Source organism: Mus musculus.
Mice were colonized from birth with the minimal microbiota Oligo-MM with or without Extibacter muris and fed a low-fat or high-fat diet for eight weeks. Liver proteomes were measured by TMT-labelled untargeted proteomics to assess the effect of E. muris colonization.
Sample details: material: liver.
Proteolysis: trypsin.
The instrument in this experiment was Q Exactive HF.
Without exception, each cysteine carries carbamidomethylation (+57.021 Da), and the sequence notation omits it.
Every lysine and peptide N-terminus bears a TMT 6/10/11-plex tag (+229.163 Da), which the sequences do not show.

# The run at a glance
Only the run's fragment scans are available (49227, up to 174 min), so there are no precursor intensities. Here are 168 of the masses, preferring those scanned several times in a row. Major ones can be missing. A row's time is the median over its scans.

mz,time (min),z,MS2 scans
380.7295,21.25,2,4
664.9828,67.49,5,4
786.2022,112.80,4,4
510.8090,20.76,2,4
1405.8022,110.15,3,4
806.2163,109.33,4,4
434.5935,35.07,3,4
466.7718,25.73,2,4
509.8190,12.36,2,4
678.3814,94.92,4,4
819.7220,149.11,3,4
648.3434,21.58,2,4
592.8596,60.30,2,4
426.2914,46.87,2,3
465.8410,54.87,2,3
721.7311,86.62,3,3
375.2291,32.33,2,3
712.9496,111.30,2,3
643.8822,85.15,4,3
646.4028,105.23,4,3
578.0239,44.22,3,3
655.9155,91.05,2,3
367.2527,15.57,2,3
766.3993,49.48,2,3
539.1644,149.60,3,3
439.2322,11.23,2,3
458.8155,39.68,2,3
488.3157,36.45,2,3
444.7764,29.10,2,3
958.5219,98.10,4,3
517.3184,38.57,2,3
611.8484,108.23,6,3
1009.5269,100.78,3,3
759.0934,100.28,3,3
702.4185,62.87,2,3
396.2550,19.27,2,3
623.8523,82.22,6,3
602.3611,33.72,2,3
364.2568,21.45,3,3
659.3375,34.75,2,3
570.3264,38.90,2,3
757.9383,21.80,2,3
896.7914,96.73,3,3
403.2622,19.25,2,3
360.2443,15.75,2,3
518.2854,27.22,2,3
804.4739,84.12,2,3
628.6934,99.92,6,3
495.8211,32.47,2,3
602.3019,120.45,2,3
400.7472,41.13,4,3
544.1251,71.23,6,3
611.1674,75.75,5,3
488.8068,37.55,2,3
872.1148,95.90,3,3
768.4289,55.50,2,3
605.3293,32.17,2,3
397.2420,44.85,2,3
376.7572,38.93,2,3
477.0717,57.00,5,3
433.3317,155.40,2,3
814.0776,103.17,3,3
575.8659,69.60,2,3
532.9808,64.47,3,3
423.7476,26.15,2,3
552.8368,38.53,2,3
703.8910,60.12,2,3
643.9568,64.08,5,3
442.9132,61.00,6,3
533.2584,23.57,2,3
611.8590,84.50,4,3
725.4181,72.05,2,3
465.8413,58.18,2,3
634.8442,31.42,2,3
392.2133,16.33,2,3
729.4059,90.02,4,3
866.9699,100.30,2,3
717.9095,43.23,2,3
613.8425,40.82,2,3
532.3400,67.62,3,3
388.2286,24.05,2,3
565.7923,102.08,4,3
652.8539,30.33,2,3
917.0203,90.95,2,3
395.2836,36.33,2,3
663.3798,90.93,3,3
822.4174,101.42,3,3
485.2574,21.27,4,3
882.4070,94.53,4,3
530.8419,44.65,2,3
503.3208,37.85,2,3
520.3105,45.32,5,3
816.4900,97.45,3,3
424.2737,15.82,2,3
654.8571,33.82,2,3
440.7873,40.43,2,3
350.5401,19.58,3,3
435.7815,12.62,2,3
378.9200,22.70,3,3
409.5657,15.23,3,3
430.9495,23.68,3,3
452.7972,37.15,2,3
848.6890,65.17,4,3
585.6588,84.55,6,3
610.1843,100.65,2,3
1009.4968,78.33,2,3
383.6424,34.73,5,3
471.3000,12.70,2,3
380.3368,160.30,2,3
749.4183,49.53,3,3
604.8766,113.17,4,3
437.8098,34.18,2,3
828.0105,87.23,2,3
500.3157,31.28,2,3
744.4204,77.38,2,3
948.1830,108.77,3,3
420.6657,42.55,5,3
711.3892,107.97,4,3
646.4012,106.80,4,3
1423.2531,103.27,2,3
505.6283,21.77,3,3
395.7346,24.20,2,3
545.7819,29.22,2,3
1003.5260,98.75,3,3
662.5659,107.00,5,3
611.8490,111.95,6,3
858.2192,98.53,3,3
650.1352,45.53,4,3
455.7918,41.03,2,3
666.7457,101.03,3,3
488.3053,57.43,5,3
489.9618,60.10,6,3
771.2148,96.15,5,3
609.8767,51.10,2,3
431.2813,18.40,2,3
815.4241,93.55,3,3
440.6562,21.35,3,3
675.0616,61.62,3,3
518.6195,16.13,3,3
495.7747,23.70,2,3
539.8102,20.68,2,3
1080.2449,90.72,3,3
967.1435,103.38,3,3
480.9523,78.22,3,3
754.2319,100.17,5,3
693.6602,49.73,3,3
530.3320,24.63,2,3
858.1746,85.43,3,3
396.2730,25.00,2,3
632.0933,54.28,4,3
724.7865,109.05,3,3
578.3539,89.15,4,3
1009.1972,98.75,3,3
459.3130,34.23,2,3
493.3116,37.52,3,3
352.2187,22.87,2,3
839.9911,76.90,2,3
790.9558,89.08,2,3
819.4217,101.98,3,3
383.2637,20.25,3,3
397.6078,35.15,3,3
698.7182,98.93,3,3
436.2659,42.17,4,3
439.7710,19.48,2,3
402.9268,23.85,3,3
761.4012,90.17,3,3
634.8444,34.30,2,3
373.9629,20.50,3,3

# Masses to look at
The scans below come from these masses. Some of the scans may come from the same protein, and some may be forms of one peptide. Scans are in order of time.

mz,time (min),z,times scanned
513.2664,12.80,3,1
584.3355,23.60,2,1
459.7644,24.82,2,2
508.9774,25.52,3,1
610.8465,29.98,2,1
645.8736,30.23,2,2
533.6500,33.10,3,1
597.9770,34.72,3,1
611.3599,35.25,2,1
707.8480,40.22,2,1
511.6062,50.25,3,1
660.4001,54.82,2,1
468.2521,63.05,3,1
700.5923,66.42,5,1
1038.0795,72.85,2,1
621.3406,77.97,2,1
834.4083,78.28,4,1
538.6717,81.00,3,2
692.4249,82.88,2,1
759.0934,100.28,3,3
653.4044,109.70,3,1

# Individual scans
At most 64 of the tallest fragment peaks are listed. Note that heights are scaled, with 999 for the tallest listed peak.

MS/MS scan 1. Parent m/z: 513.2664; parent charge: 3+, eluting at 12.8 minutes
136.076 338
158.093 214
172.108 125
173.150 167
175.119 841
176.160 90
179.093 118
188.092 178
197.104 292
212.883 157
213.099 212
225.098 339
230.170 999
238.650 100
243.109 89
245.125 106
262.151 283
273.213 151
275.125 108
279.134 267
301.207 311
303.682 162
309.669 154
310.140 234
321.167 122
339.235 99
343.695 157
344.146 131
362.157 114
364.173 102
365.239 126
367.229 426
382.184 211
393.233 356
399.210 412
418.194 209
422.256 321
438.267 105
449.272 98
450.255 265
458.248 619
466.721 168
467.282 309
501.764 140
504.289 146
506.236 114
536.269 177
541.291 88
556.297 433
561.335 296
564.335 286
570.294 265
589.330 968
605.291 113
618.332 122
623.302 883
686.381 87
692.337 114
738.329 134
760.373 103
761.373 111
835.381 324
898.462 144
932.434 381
Fragment assignments:
136.076  immonium Y
158.093  y1-NH3
175.119  y1
197.104  SH-CO internal
225.098  SH internal
230.170  tag ion
245.125  y2-NH3
262.151  y2
275.125  HH internal
303.682  b3++
310.140  PPD internal
343.695  b4-NH3++
344.146  SHH-H2O internal
362.157  SHH internal
365.239  a1
382.184  y3-NH3
393.233  b1
399.210  y3
418.194  y7++
422.256  a2
450.255  b2
458.248  b6++
466.721  y8++
501.764  b7++
536.269  y4
570.294  b8++
589.330  b3-NH3
605.291  y5-H2O
623.302  y5
686.381  b4-NH3
738.329  y6
835.381  y7
898.462  b6-NH3
932.434  y8
Interpretation: YGRPPDSHHSR [secure, 99%]

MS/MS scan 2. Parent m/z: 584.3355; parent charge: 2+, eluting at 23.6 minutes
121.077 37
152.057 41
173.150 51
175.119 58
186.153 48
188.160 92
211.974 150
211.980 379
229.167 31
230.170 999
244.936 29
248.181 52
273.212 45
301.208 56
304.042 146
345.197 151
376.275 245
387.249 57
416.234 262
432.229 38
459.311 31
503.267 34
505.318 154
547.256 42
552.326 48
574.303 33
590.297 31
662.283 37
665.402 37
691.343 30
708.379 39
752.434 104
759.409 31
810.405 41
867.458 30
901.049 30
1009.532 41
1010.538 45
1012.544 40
Fragment assignments:
230.170  tag ion
273.212  a1
301.208  b1
376.275  y1
416.234  b2
459.311  y2-H2O
503.267  b3
590.297  b4
665.402  y4
691.343  b5
752.434  y5
867.458  y6
Interpretation: ADSSTTK [secure, 99%]

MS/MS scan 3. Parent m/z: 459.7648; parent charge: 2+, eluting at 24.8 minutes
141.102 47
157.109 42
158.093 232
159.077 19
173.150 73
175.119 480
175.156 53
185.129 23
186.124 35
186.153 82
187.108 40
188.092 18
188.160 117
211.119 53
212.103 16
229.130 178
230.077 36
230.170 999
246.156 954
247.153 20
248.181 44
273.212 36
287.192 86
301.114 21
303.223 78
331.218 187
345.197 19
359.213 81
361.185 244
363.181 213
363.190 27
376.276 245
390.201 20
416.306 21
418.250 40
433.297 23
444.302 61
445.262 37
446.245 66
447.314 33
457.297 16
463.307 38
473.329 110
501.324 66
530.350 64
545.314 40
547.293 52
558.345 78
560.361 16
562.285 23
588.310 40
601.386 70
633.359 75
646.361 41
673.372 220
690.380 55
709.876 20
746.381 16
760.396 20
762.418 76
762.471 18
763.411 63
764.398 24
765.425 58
Fragment assignments:
157.109  y1-H2O
158.093  y1-NH3
175.119  y1
229.130  y2-NH3
230.077  GGD internal
230.170  tag ion
246.156  y2
301.114  GGDA internal
303.223  a1
331.218  b1
361.185  y3
416.306  a2
444.302  b2
473.329  a3
501.324  b3
530.350  a4
558.345  b4
588.310  y6
673.372  b5
Interpretation: TLGGDAR [secure, 99%]

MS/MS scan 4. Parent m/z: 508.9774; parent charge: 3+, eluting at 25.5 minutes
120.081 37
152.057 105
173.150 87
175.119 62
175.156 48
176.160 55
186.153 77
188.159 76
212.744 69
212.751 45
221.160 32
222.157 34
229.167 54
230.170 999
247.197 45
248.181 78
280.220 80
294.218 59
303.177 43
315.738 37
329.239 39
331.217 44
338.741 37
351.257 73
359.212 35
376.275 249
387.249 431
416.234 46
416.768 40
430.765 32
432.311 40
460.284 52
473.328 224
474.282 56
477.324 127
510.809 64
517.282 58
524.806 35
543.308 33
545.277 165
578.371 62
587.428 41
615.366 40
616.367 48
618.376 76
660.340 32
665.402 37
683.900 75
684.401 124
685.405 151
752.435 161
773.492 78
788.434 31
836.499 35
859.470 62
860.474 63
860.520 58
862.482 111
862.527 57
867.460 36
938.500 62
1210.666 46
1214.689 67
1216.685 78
Against scan 2, the neutral mass is about 357.25 Da heavier. The peaks in common include scan 2's y1, y4, y5 and y6. Shifted by that mass: that scan's b2 to 773.492 (b3 here), b3 to 860.520 (b4 here).
Fragment assignments:
230.170  tag ion
294.218  b1++
376.275  y1
387.249  b3++
430.765  b4++
474.282  b5++
477.324  y2
524.806  b6++
578.371  y3
587.428  b1
665.402  y4
752.435  y5
773.492  b3
860.520  b4
867.460  y6
938.500  y7
Interpretation: KADSSTTK [secure, 99%]

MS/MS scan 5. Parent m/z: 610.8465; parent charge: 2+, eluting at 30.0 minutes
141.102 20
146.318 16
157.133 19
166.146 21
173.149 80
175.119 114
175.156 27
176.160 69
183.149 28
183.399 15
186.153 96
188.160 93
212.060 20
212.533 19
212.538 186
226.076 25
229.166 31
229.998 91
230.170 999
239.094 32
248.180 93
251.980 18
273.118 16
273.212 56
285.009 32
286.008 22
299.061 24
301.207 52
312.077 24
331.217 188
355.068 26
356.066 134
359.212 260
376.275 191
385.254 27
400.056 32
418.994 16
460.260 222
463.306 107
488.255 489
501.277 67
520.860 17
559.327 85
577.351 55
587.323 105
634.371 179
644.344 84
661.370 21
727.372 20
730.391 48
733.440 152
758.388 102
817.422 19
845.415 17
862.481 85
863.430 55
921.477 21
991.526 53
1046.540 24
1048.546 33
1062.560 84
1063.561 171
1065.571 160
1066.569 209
Fragment assignments:
230.170  tag ion
331.217  a1
359.212  b1
376.275  y1
460.260  a2
463.306  y2
488.255  b2
559.327  a3
577.351  y3
587.323  b3
634.371  y4
644.344  b4
730.391  a5
733.440  y5
758.388  b5
817.422  a6
845.415  b6
862.481  y6
Interpretation: EEVGNSK [secure, 99%]

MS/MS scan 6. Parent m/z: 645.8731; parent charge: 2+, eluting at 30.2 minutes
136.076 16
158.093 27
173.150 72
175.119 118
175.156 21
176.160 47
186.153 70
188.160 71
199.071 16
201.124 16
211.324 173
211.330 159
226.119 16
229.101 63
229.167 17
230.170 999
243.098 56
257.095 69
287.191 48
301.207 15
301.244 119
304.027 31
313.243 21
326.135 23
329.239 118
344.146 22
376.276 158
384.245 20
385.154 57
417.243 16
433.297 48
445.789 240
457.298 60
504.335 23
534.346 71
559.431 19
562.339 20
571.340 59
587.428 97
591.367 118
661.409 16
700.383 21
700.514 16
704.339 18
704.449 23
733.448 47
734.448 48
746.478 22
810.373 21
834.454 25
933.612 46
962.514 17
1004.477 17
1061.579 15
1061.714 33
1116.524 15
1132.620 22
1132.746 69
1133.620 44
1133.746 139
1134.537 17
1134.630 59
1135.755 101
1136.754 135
Fragment assignments:
230.170  tag ion
301.244  a1
329.239  b1
376.276  y1
433.297  y2
457.298  b2
534.346  y3
571.340  b3
591.367  y4
700.383  b4
834.454  y6
962.514  y7
Interpretation: VQNEGTGK [secure, 99%]

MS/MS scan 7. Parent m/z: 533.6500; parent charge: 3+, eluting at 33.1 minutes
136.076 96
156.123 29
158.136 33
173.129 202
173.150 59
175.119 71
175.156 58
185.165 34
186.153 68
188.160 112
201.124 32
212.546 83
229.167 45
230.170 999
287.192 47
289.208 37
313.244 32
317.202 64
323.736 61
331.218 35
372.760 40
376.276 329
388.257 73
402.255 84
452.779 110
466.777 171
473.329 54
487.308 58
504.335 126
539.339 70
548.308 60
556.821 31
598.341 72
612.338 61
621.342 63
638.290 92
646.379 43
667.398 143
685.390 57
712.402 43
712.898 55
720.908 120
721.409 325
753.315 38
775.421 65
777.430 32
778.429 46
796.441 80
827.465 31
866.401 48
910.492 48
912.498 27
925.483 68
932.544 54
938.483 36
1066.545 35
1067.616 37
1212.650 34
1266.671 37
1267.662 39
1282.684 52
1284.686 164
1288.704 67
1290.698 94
Fragment assignments:
136.076  immonium Y
230.170  tag ion
289.208  a1
317.202  b1
376.276  y1
402.255  b3++
466.777  b4++
487.308  y2-NH3
504.335  y2
548.308  b5++
612.338  b6++
667.398  y3
778.429  y4-H2O
796.441  y4
925.483  y5
932.544  b4
Interpretation: SKEEYQK [secure, 99%]

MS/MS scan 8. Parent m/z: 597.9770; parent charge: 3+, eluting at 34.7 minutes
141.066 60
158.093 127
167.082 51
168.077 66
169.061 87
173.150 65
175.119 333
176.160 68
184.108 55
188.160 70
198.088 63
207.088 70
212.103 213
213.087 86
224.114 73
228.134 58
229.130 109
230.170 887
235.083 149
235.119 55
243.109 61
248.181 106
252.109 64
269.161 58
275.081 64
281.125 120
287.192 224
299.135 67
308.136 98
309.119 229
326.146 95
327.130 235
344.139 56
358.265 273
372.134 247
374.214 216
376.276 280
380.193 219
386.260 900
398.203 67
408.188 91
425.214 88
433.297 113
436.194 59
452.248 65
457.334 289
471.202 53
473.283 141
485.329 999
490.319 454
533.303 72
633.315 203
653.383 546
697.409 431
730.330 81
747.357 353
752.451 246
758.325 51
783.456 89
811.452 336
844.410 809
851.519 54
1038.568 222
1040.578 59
Fragment assignments:
158.093  y1-NH3
175.119  y1
184.108  PN-CO internal
212.103  PN internal
213.087  PD internal
224.114  NH-CO internal
228.134  VGA internal
229.130  y2-NH3
230.170  tag ion
235.119  HP internal
252.109  NH internal
275.081  NC internal
287.192  b1
327.130  PDN internal
358.265  a2
372.134  PNC internal
374.214  y4
386.260  b2
457.334  a3
471.202  PNCV internal
473.283  y5
485.329  b3
633.315  y6
697.409  b5
730.330  y7-NH3
747.357  y7
783.456  a6
811.452  b6
844.410  y8
Interpretation: GVVPDNHPNCVGAAR [secure, 99%]

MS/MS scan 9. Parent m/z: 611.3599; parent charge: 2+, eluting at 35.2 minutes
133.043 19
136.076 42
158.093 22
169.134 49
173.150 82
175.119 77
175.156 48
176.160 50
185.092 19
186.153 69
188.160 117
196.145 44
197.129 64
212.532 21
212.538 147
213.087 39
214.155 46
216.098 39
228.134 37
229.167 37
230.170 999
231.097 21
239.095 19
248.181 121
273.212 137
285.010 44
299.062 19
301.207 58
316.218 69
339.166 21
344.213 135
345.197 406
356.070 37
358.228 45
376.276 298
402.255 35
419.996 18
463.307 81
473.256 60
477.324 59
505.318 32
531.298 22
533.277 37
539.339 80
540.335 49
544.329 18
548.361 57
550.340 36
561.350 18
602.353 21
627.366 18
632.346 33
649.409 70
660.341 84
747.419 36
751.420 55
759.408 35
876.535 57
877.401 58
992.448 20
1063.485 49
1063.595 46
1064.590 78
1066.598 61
Fragment assignments:
230.170  tag ion
273.212  a1
301.207  b1
376.276  y1
402.255  b2
463.307  y2
531.298  b3
602.353  prec-H2O++
632.346  a4
660.341  b4
759.408  b5
Interpretation: ATEEVSK [secure, 99%]

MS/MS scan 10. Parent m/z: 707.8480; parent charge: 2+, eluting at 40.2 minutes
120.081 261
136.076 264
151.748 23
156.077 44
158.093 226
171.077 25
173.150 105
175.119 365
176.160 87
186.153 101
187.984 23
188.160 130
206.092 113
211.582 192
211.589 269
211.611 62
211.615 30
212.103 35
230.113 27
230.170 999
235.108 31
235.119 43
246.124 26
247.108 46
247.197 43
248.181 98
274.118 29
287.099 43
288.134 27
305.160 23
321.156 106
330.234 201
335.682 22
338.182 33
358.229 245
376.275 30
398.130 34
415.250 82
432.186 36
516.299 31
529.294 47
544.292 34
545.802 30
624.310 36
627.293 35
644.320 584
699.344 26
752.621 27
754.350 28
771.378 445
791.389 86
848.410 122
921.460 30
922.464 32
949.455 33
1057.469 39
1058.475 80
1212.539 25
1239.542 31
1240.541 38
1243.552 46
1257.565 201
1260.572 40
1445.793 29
Fragment assignments:
120.081  immonium F
136.076  immonium Y
158.093  y1-NH3
175.119  y1
212.103  TQ-H2O internal
230.113  TQ internal
230.170  tag ion
287.099  GND internal
321.156  y2-NH3
330.234  a1
338.182  y2
358.229  b1
415.250  b2
529.294  b3
624.310  y5
627.293  b4-NH3
644.320  b4
754.350  y6-NH3
771.378  y6
791.389  b5
848.410  b6
921.460  a7
922.464  a7 13C
949.455  b7
1057.469  y9
Interpretation: QGNDFGTQYR [secure, 99%]

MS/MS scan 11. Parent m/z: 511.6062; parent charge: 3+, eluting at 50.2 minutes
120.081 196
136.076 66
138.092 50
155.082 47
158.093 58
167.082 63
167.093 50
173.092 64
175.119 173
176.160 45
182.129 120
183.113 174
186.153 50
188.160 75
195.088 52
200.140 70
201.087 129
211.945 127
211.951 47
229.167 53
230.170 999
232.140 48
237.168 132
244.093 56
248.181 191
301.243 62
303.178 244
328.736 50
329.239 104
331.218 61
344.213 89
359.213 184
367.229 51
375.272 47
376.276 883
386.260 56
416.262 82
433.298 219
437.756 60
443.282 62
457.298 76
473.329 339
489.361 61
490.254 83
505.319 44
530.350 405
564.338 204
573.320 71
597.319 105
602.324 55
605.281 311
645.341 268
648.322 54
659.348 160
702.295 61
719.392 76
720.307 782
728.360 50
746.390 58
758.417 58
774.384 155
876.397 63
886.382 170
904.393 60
Fragment assignments:
230.170  tag ion
237.168  y2++
331.218  a1
359.213  b1
376.276  y1
473.329  y2
490.254  b2
530.350  y3
605.281  b3
702.295  b4-H2O
720.307  b4
876.397  a6
886.382  b6-H2O
904.393  b6
Interpretation: EMDDPSVGPK [secure, 99%]

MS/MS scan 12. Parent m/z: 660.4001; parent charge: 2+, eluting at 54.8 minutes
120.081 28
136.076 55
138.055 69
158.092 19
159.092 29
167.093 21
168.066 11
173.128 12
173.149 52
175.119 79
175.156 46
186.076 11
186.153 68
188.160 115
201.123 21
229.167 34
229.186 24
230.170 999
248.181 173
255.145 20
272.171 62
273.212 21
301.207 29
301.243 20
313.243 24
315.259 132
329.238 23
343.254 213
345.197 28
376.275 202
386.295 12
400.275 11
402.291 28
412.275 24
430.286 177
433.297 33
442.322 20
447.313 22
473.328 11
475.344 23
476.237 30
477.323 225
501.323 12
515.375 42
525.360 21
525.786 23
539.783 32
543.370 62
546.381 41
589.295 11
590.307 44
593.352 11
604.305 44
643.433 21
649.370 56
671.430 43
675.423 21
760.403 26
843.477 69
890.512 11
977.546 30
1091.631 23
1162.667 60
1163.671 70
Fragment assignments:
230.170  tag ion
315.259  a1
343.254  b1
376.275  y1
402.291  a2
412.275  b2-H2O
430.286  b2
477.323  y2
515.375  a3
525.360  b3-H2O
543.370  b3
643.433  a4
649.370  y4
671.430  b4
760.403  y5-NH3
843.477  b6
890.512  y6
977.546  y7
Interpretation: LSLQGDTK [secure, 99%]

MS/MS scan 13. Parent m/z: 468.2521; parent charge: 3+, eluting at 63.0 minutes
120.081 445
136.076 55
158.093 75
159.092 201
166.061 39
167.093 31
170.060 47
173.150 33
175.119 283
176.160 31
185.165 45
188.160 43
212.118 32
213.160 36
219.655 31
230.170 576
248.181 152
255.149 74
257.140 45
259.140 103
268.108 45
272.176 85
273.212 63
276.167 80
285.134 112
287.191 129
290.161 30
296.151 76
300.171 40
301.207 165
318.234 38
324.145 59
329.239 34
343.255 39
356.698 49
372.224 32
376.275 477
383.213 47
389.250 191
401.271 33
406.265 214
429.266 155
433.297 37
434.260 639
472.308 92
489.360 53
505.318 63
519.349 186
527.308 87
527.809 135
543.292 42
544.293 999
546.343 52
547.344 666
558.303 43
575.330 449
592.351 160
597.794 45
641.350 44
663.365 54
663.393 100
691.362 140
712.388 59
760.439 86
Fragment assignments:
120.081  immonium F
158.093  y1-NH3
159.092  immonium W
175.119  y1
230.170  tag ion
257.140  FH-CO internal
259.140  y2-NH3
272.176  WL-CO internal
273.212  a1
276.167  y2
285.134  FH internal
296.151  HW-CO internal
300.171  WL internal
301.207  b1
324.145  HW internal
356.698  y5++
372.224  y3-NH3
389.250  y3
401.271  a2
429.266  b2
544.293  b3
558.303  y4-NH3
575.330  y4
663.365  a4
691.362  b4
712.388  y5
Interpretation: AQDFHWLTR [secure, 99%]

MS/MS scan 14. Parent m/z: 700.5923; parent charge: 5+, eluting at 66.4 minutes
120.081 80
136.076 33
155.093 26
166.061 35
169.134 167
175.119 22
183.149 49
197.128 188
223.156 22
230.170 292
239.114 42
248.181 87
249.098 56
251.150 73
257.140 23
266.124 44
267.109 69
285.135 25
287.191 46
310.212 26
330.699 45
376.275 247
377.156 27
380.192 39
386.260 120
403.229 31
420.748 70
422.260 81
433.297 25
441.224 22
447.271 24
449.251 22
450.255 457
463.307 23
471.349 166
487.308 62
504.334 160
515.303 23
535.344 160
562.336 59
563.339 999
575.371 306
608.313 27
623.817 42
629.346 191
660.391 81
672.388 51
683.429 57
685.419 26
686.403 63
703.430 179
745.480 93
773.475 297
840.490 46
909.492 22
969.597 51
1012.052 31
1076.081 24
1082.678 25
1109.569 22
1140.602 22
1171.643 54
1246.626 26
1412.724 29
Fragment assignments:
120.081  immonium F
136.076  immonium Y
169.134  PV-CO internal
197.128  PV internal
223.156  IH-CO internal
230.170  tag ion
239.114  HE-CO internal
249.098  HE-H2O internal
251.150  IH internal
257.140  FH-CO internal
266.124  HQ internal
267.109  HE internal
285.135  FH internal
287.191  b1
310.212  IPV internal
376.275  y1
380.192  IHE internal
420.748  y5++
422.260  a2
447.271  PVIH internal
450.255  b2
487.308  y2-NH3
504.334  y2
535.344  a3
563.339  b3
575.371  y3
660.391  b4
685.419  y4-H2O
686.403  y4-NH3
703.430  y4
745.480  a5
773.475  b5
840.490  y5
909.492  y22+++
969.597  b7
1012.052  y16++
1076.081  y17++
1082.678  b8
1140.602  y18++
1171.643  y8
Interpretation: GYIPIPVIHEQNITRPAAQPSFHQAQK [secure, 99%]

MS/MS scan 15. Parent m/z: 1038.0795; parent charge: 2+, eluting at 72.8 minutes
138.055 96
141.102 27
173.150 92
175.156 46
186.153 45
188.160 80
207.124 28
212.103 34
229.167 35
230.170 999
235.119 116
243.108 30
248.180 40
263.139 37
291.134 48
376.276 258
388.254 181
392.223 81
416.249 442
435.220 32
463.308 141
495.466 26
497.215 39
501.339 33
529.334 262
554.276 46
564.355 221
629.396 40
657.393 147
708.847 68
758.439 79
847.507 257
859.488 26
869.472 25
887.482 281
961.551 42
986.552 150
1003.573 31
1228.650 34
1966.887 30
Fragment assignments:
212.103  NP internal
230.170  tag ion
243.108  QN internal
376.276  y1
388.254  a1
416.249  b1
463.308  y2
501.339  a2
529.334  b2
564.355  y3
629.396  a3
657.393  b3
758.439  b4
847.507  y6
859.488  a5
869.472  b5-H2O
887.482  b5
961.551  y7
986.552  b6
1228.650  b8
Interpretation: WLQTEVQNPSVTSK [secure, 99%]

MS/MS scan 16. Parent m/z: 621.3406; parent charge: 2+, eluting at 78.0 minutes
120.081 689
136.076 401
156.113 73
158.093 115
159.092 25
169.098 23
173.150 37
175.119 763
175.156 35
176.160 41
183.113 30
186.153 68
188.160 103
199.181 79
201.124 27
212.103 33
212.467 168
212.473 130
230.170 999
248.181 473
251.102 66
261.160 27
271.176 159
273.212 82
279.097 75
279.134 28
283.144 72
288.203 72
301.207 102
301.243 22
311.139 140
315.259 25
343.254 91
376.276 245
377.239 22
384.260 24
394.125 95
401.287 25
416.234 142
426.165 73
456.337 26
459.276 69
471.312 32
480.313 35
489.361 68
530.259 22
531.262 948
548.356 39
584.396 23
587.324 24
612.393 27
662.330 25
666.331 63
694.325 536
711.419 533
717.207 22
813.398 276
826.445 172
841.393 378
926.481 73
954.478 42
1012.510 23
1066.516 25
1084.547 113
Fragment assignments:
120.081  immonium F
136.076  immonium Y
158.093  y1-NH3
175.119  y1
230.170  tag ion
251.102  DY-CO internal
261.160  FL internal
271.176  y2-NH3
273.212  a1
279.097  DY internal
283.144  YF-CO internal
288.203  y2
301.207  b1
311.139  YF internal
384.260  y3-NH3
394.125  DDY internal
401.287  y3
416.234  b2
426.165  DYF internal
531.262  b3
548.356  y4
666.331  a4
694.325  b4
711.419  y5
813.398  a5
826.445  y6
841.393  b5
926.481  a6
954.478  b6
Interpretation: ADDYFLLR [secure, 99%]

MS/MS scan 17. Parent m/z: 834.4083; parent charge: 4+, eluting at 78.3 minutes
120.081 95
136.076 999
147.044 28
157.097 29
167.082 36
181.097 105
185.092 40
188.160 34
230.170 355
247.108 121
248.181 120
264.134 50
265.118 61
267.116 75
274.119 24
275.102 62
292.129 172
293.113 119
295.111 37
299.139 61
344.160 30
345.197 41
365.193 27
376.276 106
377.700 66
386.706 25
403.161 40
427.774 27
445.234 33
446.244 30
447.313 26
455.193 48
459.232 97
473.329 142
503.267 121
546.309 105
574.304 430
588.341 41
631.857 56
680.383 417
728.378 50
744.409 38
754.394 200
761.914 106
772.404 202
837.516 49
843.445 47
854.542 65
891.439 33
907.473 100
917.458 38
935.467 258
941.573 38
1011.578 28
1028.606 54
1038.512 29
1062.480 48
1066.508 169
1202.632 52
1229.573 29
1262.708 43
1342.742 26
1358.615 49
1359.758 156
Fragment assignments:
120.081  immonium F
136.076  immonium Y
157.097  PS-CO internal
167.082  PS-H2O internal
185.092  PS internal
230.170  tag ion
247.108  TY-H2O internal
264.134  YQ-CO internal
265.118  TY internal
267.116  YM-CO internal
275.102  YE-H2O internal
292.129  YQ internal
293.113  YE internal
295.111  YM internal
345.197  b1
376.276  y1
427.774  y5++
446.244  b2
455.193  YQY internal
473.329  y2
503.267  b3
546.309  a4
574.304  b4
588.341  y8++
631.857  y9++
680.383  y10++
744.409  a6
754.394  b6-H2O
761.914  y11++
772.404  b6
837.516  y5-NH3
843.445  y12++
854.542  y5
907.473  y13++
917.458  b7-H2O
935.467  b7
941.573  y6
1011.578  y7-NH3
1028.606  y7
1038.512  a8
1066.508  b8
1229.573  b9
1262.708  y9
1342.742  y10-NH3
1358.615  b10
1359.758  y10
Interpretation: DTGAPTYMYEYQYYPSFSSPQRPK [secure, 99%]

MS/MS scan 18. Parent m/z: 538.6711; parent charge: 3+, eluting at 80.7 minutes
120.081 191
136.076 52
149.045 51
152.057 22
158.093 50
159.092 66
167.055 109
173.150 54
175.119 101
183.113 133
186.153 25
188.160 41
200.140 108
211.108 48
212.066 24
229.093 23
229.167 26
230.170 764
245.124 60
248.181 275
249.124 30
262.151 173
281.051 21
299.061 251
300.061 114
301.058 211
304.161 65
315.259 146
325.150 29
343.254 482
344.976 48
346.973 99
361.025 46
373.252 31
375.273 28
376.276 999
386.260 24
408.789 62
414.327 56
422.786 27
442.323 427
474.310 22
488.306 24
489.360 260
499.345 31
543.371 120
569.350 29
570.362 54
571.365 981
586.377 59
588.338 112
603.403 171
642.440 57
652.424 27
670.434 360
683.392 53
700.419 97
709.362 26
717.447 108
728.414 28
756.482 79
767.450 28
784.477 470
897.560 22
Fragment assignments:
229.093  NN internal
230.170  tag ion
315.259  a1
343.254  b1
376.276  y1
414.327  a2
442.323  b2
489.360  y2
543.371  a3
571.365  b3
586.377  y3-NH3
603.403  y3
642.440  a4
652.424  b4-H2O
670.434  b4
700.419  y4-NH3
717.447  y4
756.482  a5
767.450  b5-NH3
784.477  b5
897.560  b6
Interpretation: LVEVNLNNIK [secure, 99%]

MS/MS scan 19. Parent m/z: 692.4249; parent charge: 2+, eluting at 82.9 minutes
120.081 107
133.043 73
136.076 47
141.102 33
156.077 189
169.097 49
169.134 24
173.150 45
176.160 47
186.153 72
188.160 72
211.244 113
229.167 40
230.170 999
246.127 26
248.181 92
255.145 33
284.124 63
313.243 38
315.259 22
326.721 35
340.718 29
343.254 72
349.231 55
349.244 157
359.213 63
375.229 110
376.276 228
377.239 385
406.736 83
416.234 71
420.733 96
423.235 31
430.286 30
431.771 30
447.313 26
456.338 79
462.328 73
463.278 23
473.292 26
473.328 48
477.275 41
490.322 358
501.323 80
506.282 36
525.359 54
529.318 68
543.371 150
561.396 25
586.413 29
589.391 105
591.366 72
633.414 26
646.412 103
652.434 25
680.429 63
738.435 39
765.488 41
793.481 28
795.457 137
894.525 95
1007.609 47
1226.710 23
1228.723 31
Fragment assignments:
120.081  immonium F
230.170  tag ion
349.244  a1
376.276  y1
377.239  b1
462.328  a2
473.292  y2-NH3
490.322  b2
561.396  a3
589.391  b3
591.366  y3
646.412  b4
738.435  y4
765.488  a5
793.481  b5
795.457  y5
894.525  b6
1007.609  y7
Interpretation: FLVGFTNK [secure, 99%]

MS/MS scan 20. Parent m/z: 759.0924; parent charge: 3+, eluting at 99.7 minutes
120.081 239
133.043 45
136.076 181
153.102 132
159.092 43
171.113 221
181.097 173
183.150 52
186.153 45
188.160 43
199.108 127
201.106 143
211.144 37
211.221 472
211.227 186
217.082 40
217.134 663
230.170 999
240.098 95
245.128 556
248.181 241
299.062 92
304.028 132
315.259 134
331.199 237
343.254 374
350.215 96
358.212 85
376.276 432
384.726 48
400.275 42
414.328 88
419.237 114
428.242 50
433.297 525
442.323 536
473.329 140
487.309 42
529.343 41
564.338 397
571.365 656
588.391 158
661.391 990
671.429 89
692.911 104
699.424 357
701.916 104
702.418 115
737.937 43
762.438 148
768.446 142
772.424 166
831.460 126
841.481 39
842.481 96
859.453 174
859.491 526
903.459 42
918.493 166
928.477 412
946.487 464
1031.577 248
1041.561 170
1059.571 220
Fragment assignments:
120.081  immonium F
133.043  immonium C(cam)
171.113  PT-CO internal
181.097  PT-H2O internal
183.150  LP-CO internal
199.108  PT internal
211.144  LP internal
217.134  PF-CO internal
230.170  tag ion
245.128  PF internal
315.259  a1
331.199  y4++
343.254  b1
358.212  LPF internal
376.276  y1
414.328  a2
433.297  y2
442.323  b2
564.338  y3
571.365  b3
661.391  y4
671.429  a4
699.424  b4
762.438  y5
831.460  a5
841.481  y6-H2O
859.453  b5
859.491  y6
918.493  a6
928.477  b6-H2O
946.487  b6
1031.577  a7
1041.561  b7-H2O
1059.571  b7
Interpretation: LVEQCSLPFLPTPMGK [secure, 99%]

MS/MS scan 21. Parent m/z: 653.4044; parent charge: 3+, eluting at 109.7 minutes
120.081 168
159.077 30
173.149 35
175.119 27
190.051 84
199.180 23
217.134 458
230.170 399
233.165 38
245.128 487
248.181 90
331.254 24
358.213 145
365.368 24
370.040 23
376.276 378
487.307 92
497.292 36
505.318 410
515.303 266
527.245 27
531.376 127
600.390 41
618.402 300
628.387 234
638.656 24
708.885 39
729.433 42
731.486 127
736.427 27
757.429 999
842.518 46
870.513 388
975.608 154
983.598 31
Fragment assignments:
120.081  immonium F
217.134  PF-CO internal
230.170  tag ion
245.128  PF internal
358.213  IPF internal
376.276  y1
487.307  a3
497.292  b3-H2O
505.318  y2
515.303  b3
600.390  y3-H2O
618.402  y3
628.387  b4
729.433  a5
731.486  y4
757.429  b5
842.518  a6
870.513  b6
975.608  y6
983.598  b7
Interpretation: PSTIELIPFIIEK [secure, 99%]

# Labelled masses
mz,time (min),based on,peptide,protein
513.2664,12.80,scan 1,YGRPPDSHHSR,Srsf2
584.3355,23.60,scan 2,ADSSTTK,Dek
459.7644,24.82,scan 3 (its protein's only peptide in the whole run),TLGGDAR,Usp10 (rests on one peptide)
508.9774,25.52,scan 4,KADSSTTK,Dek
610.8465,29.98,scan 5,EEVGNSK,Lrrfip1
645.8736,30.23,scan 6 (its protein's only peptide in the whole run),VQNEGTGK,Foxo1 (or a close relative) (rests on one peptide)
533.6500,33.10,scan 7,SKEEYQK,Msra
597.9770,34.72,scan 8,GVVPDNHPNCVGAAR,Hacl1
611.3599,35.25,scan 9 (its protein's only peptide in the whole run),ATEEVSK,Cab39 (rests on one peptide)
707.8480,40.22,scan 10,QGNDFGTQYR,Msra
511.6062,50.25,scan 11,EMDDPSVGPK,Sf3b2
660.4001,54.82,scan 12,LSLQGDTK,Ces1f
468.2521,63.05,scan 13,AQDFHWLTR,Hacl1
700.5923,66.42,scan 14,GYIPIPVIHEQNITRPAAQPSFHQAQK,Bag3
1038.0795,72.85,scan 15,WLQTEVQNPSVTSK,Ephx2
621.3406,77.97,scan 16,ADDYFLLR,Sec14l4
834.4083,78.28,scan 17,DTGAPTYMYEYQYYPSFSSPQRPK,Ces1f
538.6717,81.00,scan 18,LVEVNLNNIK,Tmod3
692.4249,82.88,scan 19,FLVGFTNK,Ssr1
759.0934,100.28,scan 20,LVEQCSLPFLPTPMGK,Hacl1
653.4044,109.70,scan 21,PSTIELIPFIIEK,Hacl1

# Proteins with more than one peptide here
- Scans 2 and 4: 2 peptides of Protein DEK (Dek, Q7TNV0). These scans cover residues 289-296 of its 380 residues.
- Scans 7 and 10: 2 peptides of Mitochondrial peptide methionine sulfoxide reductase (Msra, Q9D6Y7). These scans cover residues 147-156 and 173-179 of its 233 residues.
- Scans 8, 13, 20 and 21: 4 peptides of 2-hydroxyacyl-CoA lyase 1 (Hacl1, Q9QXE0). These scans cover residues 144-156, 239-269 and 570-578 of its 581 residues.
- Scans 12 and 17: 2 peptides of Carboxylesterase 1F (Ces1f, Q91WU0). These scans cover residues 305-312 and 437-460 of its 561 residues.